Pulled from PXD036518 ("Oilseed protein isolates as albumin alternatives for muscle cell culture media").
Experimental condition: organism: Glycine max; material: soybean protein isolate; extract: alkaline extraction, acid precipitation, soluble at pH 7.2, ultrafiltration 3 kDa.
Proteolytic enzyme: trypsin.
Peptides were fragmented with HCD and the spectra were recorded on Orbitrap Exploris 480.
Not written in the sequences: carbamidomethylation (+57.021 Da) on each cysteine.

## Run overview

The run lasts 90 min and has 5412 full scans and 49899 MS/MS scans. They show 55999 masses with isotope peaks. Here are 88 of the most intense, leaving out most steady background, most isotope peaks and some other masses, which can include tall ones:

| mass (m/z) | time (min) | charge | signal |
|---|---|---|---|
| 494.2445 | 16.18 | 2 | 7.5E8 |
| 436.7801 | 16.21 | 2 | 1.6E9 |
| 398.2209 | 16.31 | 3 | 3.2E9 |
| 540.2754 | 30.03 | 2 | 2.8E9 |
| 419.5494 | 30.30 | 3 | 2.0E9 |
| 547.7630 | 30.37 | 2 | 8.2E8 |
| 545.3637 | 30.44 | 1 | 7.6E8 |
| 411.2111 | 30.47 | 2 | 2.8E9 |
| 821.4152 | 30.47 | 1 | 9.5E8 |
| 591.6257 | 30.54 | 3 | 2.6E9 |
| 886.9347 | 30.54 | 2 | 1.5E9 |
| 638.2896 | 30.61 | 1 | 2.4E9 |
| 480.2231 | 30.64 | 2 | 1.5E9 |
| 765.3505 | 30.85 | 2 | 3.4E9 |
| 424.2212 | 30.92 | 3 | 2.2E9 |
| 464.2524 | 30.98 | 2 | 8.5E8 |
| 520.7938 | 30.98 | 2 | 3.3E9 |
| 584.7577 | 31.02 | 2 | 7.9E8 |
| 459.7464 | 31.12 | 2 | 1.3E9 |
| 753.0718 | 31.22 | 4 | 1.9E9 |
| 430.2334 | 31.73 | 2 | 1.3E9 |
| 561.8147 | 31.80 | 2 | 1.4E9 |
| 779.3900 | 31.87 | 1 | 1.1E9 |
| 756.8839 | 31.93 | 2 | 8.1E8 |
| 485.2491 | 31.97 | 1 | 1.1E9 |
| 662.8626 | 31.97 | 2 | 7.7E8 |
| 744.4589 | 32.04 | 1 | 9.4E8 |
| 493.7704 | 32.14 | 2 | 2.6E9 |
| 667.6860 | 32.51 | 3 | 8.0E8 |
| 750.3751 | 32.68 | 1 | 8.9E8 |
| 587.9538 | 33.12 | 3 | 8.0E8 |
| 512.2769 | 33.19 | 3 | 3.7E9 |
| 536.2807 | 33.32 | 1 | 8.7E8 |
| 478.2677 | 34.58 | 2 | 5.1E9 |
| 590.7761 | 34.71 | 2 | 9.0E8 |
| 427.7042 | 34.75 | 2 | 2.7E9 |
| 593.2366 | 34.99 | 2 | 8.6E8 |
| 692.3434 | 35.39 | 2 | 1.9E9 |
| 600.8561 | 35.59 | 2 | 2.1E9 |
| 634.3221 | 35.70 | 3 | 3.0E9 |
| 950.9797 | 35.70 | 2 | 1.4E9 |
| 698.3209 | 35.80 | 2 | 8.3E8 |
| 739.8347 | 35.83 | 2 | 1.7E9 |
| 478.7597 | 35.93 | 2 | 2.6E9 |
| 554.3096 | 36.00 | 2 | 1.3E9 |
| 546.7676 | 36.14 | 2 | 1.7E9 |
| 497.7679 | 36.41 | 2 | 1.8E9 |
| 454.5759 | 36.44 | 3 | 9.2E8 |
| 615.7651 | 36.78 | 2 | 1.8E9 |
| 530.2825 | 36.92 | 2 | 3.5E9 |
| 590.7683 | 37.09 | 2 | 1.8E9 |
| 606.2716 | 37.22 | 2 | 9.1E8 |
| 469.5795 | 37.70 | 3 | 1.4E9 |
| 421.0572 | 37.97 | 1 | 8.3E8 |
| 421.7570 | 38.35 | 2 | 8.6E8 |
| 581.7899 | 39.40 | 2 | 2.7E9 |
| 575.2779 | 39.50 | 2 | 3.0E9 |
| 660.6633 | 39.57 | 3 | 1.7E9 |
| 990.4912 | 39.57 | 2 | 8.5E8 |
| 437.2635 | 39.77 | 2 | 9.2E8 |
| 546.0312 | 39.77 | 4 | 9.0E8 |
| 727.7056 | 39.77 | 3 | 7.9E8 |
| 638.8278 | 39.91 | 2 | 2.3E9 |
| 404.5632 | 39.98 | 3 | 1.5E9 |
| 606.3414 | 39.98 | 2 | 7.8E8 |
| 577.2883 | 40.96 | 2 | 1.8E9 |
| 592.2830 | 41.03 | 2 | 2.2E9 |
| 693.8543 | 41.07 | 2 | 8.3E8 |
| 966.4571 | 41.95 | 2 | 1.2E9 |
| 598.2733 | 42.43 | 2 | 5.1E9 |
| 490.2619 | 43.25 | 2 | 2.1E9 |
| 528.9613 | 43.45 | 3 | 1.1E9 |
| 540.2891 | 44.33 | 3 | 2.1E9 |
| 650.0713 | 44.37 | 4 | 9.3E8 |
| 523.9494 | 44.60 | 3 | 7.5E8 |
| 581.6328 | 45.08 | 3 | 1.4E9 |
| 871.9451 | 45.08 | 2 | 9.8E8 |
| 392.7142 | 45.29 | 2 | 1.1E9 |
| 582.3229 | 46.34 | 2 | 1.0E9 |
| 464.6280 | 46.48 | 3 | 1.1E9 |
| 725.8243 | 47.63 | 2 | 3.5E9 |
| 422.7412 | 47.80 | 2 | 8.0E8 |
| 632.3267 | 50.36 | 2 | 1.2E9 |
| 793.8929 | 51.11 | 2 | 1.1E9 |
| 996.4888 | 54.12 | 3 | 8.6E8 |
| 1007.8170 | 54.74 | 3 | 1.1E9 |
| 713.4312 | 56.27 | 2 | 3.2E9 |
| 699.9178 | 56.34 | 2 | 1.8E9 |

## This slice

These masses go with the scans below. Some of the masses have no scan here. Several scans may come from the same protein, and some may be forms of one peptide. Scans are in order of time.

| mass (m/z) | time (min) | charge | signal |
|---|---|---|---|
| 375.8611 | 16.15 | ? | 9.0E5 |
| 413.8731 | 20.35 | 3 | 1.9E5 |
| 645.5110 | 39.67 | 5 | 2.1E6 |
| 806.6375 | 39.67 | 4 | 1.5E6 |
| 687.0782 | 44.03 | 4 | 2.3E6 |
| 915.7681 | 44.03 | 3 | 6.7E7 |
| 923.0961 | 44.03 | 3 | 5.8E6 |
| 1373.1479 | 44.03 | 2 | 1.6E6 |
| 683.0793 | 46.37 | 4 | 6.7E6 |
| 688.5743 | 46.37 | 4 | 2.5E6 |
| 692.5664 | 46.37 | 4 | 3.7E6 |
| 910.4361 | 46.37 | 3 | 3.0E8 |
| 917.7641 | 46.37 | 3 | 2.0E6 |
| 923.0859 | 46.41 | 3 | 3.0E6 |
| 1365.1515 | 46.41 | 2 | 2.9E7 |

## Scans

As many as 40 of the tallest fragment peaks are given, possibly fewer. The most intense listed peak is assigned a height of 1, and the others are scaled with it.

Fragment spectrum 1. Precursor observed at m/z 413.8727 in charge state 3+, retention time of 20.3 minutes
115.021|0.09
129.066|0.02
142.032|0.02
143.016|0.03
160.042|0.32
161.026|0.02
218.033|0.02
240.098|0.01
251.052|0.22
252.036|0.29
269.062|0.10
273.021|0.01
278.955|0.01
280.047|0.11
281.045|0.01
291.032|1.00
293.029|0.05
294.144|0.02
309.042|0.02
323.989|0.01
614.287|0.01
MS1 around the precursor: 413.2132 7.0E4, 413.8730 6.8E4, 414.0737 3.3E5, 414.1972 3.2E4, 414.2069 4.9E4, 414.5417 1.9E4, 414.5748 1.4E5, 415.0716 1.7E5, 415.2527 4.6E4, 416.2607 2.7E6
Interpreted peaks:
614.287: y5
240.098: b2-17
Peptide candidates:
1) QQQLQDSHQK - tentative
Source protein: Glycinin G5 (GY5, P04347), if the peptide is right

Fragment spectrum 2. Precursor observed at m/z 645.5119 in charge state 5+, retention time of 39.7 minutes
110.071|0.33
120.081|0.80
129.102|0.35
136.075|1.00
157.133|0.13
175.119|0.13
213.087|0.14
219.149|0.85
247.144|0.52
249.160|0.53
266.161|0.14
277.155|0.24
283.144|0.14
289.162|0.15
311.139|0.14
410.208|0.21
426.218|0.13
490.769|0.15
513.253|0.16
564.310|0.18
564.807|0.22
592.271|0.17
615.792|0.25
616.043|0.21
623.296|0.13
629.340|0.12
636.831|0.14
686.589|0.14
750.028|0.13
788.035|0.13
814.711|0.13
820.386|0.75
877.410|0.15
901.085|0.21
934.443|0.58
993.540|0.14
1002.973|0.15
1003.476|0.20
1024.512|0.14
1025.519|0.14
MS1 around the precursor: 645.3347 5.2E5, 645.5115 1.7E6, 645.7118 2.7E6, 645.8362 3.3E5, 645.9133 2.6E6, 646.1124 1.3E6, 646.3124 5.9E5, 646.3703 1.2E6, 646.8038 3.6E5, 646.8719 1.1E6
Interpreted peaks:
175.119: y1 +R
289.162: y3 +GG
426.218: y4 +H
513.253: y5 +S
1025.519: y9
934.443: y16^2
623.296: y16^3
1002.973: y17^2 +H
788.035: y20^3 +DIE
820.386: y21^3 +P
877.410: y23^3 +GN
901.085: y24^3 +A
247.144: b2 +VF
410.208: b3 +Y
219.149: a2
213.087: internal PD
249.160: internal YL-28
277.155: internal YL
283.144: internal FY-28
311.139: internal FY
592.271: internal PDIEH
110.071: immonium H
120.081: immonium F
136.075: immonium Y
1003.476: y17^2 iso1
Peptide candidates:
1) VFYLAGNPDIEHPETMQQQQQQKSHGGR - fairly confident
Source protein: Glycinin G5 (GY5, P04347)

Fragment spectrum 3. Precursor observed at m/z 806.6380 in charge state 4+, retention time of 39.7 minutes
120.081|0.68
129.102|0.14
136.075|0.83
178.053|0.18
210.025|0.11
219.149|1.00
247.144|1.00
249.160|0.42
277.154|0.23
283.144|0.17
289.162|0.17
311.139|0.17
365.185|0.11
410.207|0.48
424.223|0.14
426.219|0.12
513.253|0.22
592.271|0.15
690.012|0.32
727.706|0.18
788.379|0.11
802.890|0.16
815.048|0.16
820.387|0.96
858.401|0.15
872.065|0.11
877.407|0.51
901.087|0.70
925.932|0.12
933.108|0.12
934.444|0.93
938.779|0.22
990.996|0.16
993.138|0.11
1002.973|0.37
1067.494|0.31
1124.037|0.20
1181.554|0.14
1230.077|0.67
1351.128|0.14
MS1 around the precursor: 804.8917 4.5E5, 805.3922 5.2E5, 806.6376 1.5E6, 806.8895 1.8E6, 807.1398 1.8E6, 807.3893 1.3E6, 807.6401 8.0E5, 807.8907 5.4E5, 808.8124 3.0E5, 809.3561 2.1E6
Same neutral mass as scan 2, in a different charge state and at about the same time. The peaks in common include that scan's y3, y4, y5, y16^2, y17^2, y21^3, y23^3 and y24^3.
Interpreted peaks:
289.162: y3 +GGR
426.219: y4 +H
513.253: y5 +S
934.444: y16^2
1002.973: y17^2 +H
1067.494: y18^2 +E
1124.037: y19^2 +I
1181.554: y20^2 +D
1230.077: y21^2 +P
820.387: y21^3
858.401: y22^3 +N
877.407: y23^3 +G
1351.128: y24^2 +A
901.087: y24^3
938.779: y25^3 +L
993.138: y26^3 +Y
247.144: b2 +VF
410.207: b3 +Y
925.932: y16-17^2
219.149: a2
249.160: internal YL-28
277.154: internal YL
283.144: internal FY-28
311.139: internal FY
424.223: internal FYL
592.271: internal PDIEH
120.081: immonium F
136.075: immonium Y
Peptide candidates:
1) VFYLAGNPDIEHPETMQQQQQQKSHGGR - confident
Source protein: Glycinin G5 (GY5, P04347)

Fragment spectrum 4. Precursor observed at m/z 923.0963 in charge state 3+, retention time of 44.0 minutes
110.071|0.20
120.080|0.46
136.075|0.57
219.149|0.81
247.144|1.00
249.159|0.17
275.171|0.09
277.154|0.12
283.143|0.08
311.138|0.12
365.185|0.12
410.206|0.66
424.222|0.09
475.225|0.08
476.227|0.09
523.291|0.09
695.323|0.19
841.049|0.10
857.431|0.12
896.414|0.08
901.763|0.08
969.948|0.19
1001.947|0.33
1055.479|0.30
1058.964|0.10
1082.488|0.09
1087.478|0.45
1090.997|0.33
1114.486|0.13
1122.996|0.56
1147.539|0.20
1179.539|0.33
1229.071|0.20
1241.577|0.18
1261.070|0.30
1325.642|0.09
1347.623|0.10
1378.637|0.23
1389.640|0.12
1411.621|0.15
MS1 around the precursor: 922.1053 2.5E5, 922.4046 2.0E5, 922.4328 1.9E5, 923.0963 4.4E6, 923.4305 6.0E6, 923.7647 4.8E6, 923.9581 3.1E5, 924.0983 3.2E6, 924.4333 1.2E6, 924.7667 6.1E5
Interpreted peaks:
275.171: y2 +QK
1389.640: y11
695.323: y11^2
1001.947: y16^2
1058.964: y17^2 +N
1087.478: y18^2 +G
1122.996: y19^2 +A
1179.539: y20^2 +L
1261.070: y21^2 +Y
841.049: y21^3
247.144: b2 +VF
410.206: b3 +Y
523.291: b4 +L
1241.577: b11
1378.637: b12 +H
1325.642: y11-64
969.948: y16-64^2
1055.479: y18-64^2
1090.997: y19-64^2
1114.486: y19-17^2
1147.539: y20-64^2
1229.071: y21-64^2
219.149: a2
901.763: precursor-64^3
249.159: internal YL-28
277.154: internal YL
283.143: internal FY-28
311.138: internal FY
424.222: internal FYL
110.071: immonium H
120.080: immonium F
136.075: immonium Y
Peptide candidates:
1) VFYLAGNPDIEHPETM[Oxidation]QQQQQQK + a sodium ion in place of a proton (+21.982 Da) (site open) - doubtful
2) VFYLAGNPDIEHP[Oxidation]ETMQQQQQQK and a sodium ion in place of a proton (+21.982 Da), position not fixed by the fragments - doubtful
Source protein: Glycinin G5 (GY5, P04347), if the peptide is right

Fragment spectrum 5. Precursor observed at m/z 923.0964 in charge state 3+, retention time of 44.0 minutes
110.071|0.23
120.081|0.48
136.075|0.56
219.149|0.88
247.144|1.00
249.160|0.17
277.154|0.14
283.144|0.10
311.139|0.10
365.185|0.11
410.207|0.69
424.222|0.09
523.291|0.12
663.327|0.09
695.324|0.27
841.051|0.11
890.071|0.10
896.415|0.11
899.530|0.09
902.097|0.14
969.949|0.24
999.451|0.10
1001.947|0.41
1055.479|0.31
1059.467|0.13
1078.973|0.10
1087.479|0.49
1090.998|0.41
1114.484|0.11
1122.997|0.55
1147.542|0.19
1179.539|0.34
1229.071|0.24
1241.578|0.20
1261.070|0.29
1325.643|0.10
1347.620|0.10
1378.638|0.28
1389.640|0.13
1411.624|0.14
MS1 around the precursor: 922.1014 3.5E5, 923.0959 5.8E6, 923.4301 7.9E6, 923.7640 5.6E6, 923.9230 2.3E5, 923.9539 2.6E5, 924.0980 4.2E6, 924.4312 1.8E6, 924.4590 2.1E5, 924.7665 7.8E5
Interpreted peaks:
1389.640: y11
695.324: y11^2
1001.947: y16^2
1087.479: y18^2 +GN
1122.997: y19^2 +A
1179.539: y20^2 +L
1261.070: y21^2 +Y
841.051: y21^3
890.071: y22^3 +F
247.144: b2 +VF
410.207: b3 +Y
523.291: b4 +L
999.451: b9
1241.578: b11 +IE
1378.638: b12 +H
1325.643: y11-64
663.327: y11-64^2
969.949: y16-64^2
1055.479: y18-64^2
1078.973: y18-17^2
1090.998: y19-64^2
1114.484: y19-17^2
1147.542: y20-64^2
1229.071: y21-64^2
219.149: a2
249.160: internal YL-28
277.154: internal YL
283.144: internal FY-28
311.139: internal FY
424.222: internal FYL
110.071: immonium H
120.081: immonium F
136.075: immonium Y
Peptide candidates:
1) VFYLAGNPDIEHPETM[Oxidation]QQQQQQK with a sodium ion in place of a proton (+21.982 Da) (unlocalised) - doubtful
2) VFYLAGNPDIEHP[Oxidation]ETMQQQQQQK with a sodium ion in place of a proton (+21.982 Da) (unlocalised) - doubtful
Source protein: Glycinin G5 (GY5, P04347), if the peptide is right

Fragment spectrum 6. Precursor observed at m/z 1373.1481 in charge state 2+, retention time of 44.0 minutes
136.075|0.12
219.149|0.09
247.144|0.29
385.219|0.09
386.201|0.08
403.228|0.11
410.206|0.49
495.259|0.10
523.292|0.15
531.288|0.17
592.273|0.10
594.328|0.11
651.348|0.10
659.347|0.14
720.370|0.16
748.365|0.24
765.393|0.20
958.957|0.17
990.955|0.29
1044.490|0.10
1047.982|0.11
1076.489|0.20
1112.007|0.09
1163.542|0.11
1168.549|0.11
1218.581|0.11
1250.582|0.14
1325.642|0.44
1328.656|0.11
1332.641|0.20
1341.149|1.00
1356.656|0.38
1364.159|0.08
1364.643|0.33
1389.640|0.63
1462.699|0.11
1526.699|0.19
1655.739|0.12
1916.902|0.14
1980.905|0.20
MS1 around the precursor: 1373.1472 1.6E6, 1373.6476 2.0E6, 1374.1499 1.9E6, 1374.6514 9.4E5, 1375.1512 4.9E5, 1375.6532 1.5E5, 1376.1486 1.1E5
Against scan 3, this peptide measures about 478.24 Da lighter. Recurring here: that scan's b2 and b3. Shifted by that mass, divided by the ion's charge: scan 3's y21^2 to 990.955 (y16^2 here), y24^2 to 1112.007 (y19^2 here).
Interpreted peaks:
403.228: y3 +QQK
531.288: y4 +Q
659.347: y5 +Q
1163.542: y9
1389.640: y11 +PE
1526.699: y12 +H
1655.739: y13 +E
1980.905: y16 +PDI
990.955: y16^2
1047.982: y17^2 +N
1076.489: y18^2 +G
1112.007: y19^2 +A
1168.549: y20^2 +L
247.144: b2 +VF
410.206: b3 +Y
523.292: b4 +L
594.328: b5 +A
651.348: b6 +G
765.393: b7 +N
1356.656: b12
385.219: y3-18
386.201: y3-17
1325.642: y11-64
1462.699: y12-64
1916.902: y16-64
958.957: y16-64^2
1044.490: y18-64^2
748.365: b7-17
219.149: a2
1328.656: a12
1341.149: precursor-64^2
1364.643: precursor-17^2
495.259: internal FYLA
592.273: internal PDIEH
136.075: immonium Y
Peptide candidates:
1) VFYLAGNPDIEHPETM[Oxidation]QQQQQQK - confident
Source protein: Glycinin G5 (GY5, P04347)

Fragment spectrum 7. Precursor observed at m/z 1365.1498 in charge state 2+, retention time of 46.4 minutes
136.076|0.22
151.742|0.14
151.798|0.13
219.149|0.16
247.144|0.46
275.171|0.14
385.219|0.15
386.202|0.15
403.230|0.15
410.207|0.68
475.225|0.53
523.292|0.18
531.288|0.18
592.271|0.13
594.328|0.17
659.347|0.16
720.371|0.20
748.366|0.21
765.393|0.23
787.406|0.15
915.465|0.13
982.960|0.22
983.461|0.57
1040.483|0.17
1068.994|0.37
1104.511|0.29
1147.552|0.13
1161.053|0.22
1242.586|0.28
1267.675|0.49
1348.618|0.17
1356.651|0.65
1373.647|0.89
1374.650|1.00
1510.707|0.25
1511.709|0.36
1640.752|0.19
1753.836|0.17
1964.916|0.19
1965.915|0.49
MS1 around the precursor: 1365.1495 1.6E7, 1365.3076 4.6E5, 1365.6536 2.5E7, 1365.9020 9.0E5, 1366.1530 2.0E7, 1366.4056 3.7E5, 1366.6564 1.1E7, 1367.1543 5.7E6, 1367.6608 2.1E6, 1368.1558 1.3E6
Compared with scan 6, this peptide measures about 16.00 Da lighter. Recurring here: scan 6's b3, b4, b5, b7, b12, y3, y4 and y5. Shifted by that mass, divided by the ion's charge: that scan's y9 to 1147.552, y11 to 1373.647, y12 to 1510.707, y16 to 1964.916, y16^2 to 982.960.
Interpreted peaks:
275.171: y2 +QK
403.230: y3 +Q
531.288: y4 +Q
659.347: y5 +Q
787.406: y6 +Q
915.465: y7 +Q
1147.552: y9 +TM
1373.647: y11 +PE
1510.707: y12 +H
1964.916: y16
982.960: y16^2
247.144: b2 +VF
410.207: b3 +Y
523.292: b4 +L
594.328: b5 +A
765.393: b7 +GN
1356.651: b12
385.219: y3-18
386.202: y3-17
748.366: b7-17
219.149: a2
592.271: internal PDIEH
136.076: immonium Y
1374.650: y11 iso1
1511.709: y12 iso1
Peptide candidates:
1) VFYLAGNPDIEHPETMQQQQQQK - confident
Source protein: Glycinin G5 (GY5, P04347)

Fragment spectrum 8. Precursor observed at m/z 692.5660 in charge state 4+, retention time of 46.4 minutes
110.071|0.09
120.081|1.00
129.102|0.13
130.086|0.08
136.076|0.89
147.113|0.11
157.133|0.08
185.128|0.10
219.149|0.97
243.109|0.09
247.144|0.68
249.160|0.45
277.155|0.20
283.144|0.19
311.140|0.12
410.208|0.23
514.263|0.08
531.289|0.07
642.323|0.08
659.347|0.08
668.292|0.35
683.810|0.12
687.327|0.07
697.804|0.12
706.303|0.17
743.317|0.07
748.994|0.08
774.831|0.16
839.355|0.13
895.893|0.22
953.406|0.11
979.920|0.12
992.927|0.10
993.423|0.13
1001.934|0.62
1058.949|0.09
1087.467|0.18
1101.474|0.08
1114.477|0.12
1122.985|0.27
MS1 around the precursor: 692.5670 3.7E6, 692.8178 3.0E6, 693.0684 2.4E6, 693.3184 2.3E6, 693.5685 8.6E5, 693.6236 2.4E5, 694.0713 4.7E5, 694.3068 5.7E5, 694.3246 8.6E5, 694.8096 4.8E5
Interpreted peaks: -
Peptide candidates: unknown

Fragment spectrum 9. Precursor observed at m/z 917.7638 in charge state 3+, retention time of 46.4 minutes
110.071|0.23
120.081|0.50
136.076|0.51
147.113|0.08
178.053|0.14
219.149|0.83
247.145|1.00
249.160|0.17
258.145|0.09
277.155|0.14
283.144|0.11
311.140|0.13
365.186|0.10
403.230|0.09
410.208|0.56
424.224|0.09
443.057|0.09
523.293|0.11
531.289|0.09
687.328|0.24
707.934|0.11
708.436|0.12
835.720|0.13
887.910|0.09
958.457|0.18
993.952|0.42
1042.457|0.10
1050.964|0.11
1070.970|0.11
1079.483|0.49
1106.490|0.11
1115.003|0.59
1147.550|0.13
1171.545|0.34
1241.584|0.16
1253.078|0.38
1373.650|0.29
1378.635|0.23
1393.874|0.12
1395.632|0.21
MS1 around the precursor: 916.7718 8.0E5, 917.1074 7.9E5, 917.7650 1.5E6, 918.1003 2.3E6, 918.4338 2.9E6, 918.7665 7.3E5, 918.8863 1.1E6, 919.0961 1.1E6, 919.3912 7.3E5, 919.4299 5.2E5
Compared with scan 7, the neutral mass is about 21.98 Da heavier. Shared peaks include scan 7's b2, b3, b4, y3, y4, y9 and y11. Shifted by that mass, divided by the ion's charge: that scan's b12 to 1378.635, y16^2 to 993.952.
Interpreted peaks:
147.113: y1 +K
403.230: y3 +QQ
531.289: y4 +Q
1147.550: y9
1373.650: y11 +PE
687.328: y11^2
887.910: y14^2 +IE[Cation:Na]H
993.952: y16^2 +PD
1050.964: y17^2 +N
1079.483: y18^2 +G
1115.003: y19^2 +A
1171.545: y20^2 +L
1253.078: y21^2 +Y
835.720: y21^3
247.145: b2 +VF
410.208: b3 +Y
523.293: b4 +L
1241.584: b11
1378.635: b12 +H
258.145: y2-17
1042.457: y17-17^2
1070.970: y18-17^2
1106.490: y19-17^2
219.149: a2
249.160: internal YL-28
277.155: internal YL
283.144: internal FY-28
311.140: internal FY
424.224: internal FYL
110.071: immonium H
120.081: immonium F
136.076: immonium Y
Peptide candidates:
1) VFYLAGNPDIEHPETMQQQQQQK with a sodium ion in place of a proton (+21.982 Da) (unlocalised) - fairly confident
Source protein: Glycinin G5 (GY5, P04347)

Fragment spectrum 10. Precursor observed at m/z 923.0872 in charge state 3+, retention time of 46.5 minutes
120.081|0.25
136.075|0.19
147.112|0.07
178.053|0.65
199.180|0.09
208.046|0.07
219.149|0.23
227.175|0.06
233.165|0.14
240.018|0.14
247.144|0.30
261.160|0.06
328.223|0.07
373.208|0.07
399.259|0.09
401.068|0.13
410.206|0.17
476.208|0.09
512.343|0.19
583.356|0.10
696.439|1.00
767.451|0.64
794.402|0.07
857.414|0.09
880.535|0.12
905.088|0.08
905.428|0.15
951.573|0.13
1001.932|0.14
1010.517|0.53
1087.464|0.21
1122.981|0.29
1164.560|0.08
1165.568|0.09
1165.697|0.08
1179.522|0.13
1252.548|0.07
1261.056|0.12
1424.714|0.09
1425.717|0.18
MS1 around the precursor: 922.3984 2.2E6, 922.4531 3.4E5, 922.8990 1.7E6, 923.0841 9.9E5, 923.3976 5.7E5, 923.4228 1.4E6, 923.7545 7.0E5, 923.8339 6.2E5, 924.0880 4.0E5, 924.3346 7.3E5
Interpreted peaks:
147.112: y1 +K
1001.932: y16^2
1087.464: y18^2 +GN
1122.981: y19^2 +A
1179.522: y20^2 +L
1261.056: y21^2 +Y
247.144: b2 +VF
410.206: b3 +Y
1252.548: y21-17^2
219.149: a2
120.081: immonium F
136.075: immonium Y
Peptide candidates:
1) VFYLAGNPDIEHPETMQQQQQQK + a potassium ion in place of a proton (+37.956 Da) (site open) - tentative
Source protein: Glycinin G5 (GY5, P04347), if the peptide is right

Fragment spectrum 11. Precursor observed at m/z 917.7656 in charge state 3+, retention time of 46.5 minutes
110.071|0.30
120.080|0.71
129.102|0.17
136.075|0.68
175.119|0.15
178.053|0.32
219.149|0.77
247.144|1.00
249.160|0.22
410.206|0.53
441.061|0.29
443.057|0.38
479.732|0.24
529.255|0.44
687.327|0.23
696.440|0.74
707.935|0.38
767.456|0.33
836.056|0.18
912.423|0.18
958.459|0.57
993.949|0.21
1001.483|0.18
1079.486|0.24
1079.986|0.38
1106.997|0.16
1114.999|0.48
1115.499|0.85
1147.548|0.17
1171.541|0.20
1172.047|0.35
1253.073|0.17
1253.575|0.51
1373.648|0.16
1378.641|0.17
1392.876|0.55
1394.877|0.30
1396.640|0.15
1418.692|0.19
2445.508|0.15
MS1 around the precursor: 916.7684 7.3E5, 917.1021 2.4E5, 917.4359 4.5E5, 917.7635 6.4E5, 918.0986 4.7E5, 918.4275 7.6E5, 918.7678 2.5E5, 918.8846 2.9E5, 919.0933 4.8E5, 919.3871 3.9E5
Interpreted peaks:
1147.548: y9
1373.648: y11 +PE
687.327: y11^2
993.949: y16^2
1079.486: y18^2 +GN
1114.999: y19^2 +A
1171.541: y20^2 +L
1253.073: y21^2 +Y
247.144: b2 +VF
410.206: b3 +Y
1378.641: b12
129.102: y1-18
219.149: a2
110.071: immonium H
120.080: immonium F
136.075: immonium Y
1079.986: y18^2 iso1
1115.499: y19^2 iso1
1172.047: y20^2 iso1
Peptide candidates:
1) VFYLAGNPDIEHPETMQQQQQQK with a sodium ion in place of a proton (+21.982 Da); the site is not settled - tentative
Source protein: Glycinin G5 (GY5, P04347), if the peptide is right

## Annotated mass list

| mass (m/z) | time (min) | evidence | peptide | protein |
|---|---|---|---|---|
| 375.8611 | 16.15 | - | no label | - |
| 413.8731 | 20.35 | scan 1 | QQQLQDSHQK (uncertain) | GY5, if the peptide is right |
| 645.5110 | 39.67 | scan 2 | VFYLAGNPDIEHPETMQQQQQQKSHGGR | GY5 |
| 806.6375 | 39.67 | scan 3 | VFYLAGNPDIEHPETMQQQQQQKSHGGR | GY5 |
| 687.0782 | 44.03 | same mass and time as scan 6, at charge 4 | VFYLAGNPDIEHPETM[Oxidation]QQQQQQK | GY5 |
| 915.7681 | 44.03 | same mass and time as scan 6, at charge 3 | VFYLAGNPDIEHPETM[Oxidation]QQQQQQK | GY5 |
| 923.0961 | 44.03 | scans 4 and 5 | VFYLAGNPDIEHPETM[Oxidation]QQQQQQK plus a sodium ion in place of a proton (+21.982 Da), site not determined (only a guess) | GY5, if the peptide is right |
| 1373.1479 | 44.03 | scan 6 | VFYLAGNPDIEHPETM[Oxidation]QQQQQQK | GY5 |
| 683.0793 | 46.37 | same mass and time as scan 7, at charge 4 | VFYLAGNPDIEHPETMQQQQQQK | GY5 |
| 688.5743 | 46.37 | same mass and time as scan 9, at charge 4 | VFYLAGNPDIEHPETMQQQQQQK and a sodium ion in place of a proton (+21.982 Da), position not fixed by the fragments | GY5 |
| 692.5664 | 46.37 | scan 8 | no label | - |
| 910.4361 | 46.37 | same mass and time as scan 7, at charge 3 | VFYLAGNPDIEHPETMQQQQQQK | GY5 |
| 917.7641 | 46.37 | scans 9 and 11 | VFYLAGNPDIEHPETMQQQQQQK with a sodium ion in place of a proton (+21.982 Da); the site is not settled | GY5 |
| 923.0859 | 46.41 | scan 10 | VFYLAGNPDIEHPETMQQQQQQK and a potassium ion in place of a proton (+37.956 Da), position not fixed by the fragments (only a guess) | GY5, if the peptide is right |
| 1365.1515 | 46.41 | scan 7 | VFYLAGNPDIEHPETMQQQQQQK | GY5 |

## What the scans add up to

- Scans 2, 3, 6, 7 and 9: 2 peptides of Glycinin G5 (GY5, P04347). These scans cover residues 186-213 of its 516 residues. Scans 1, 4, 5, 10 and 11 may belong here too.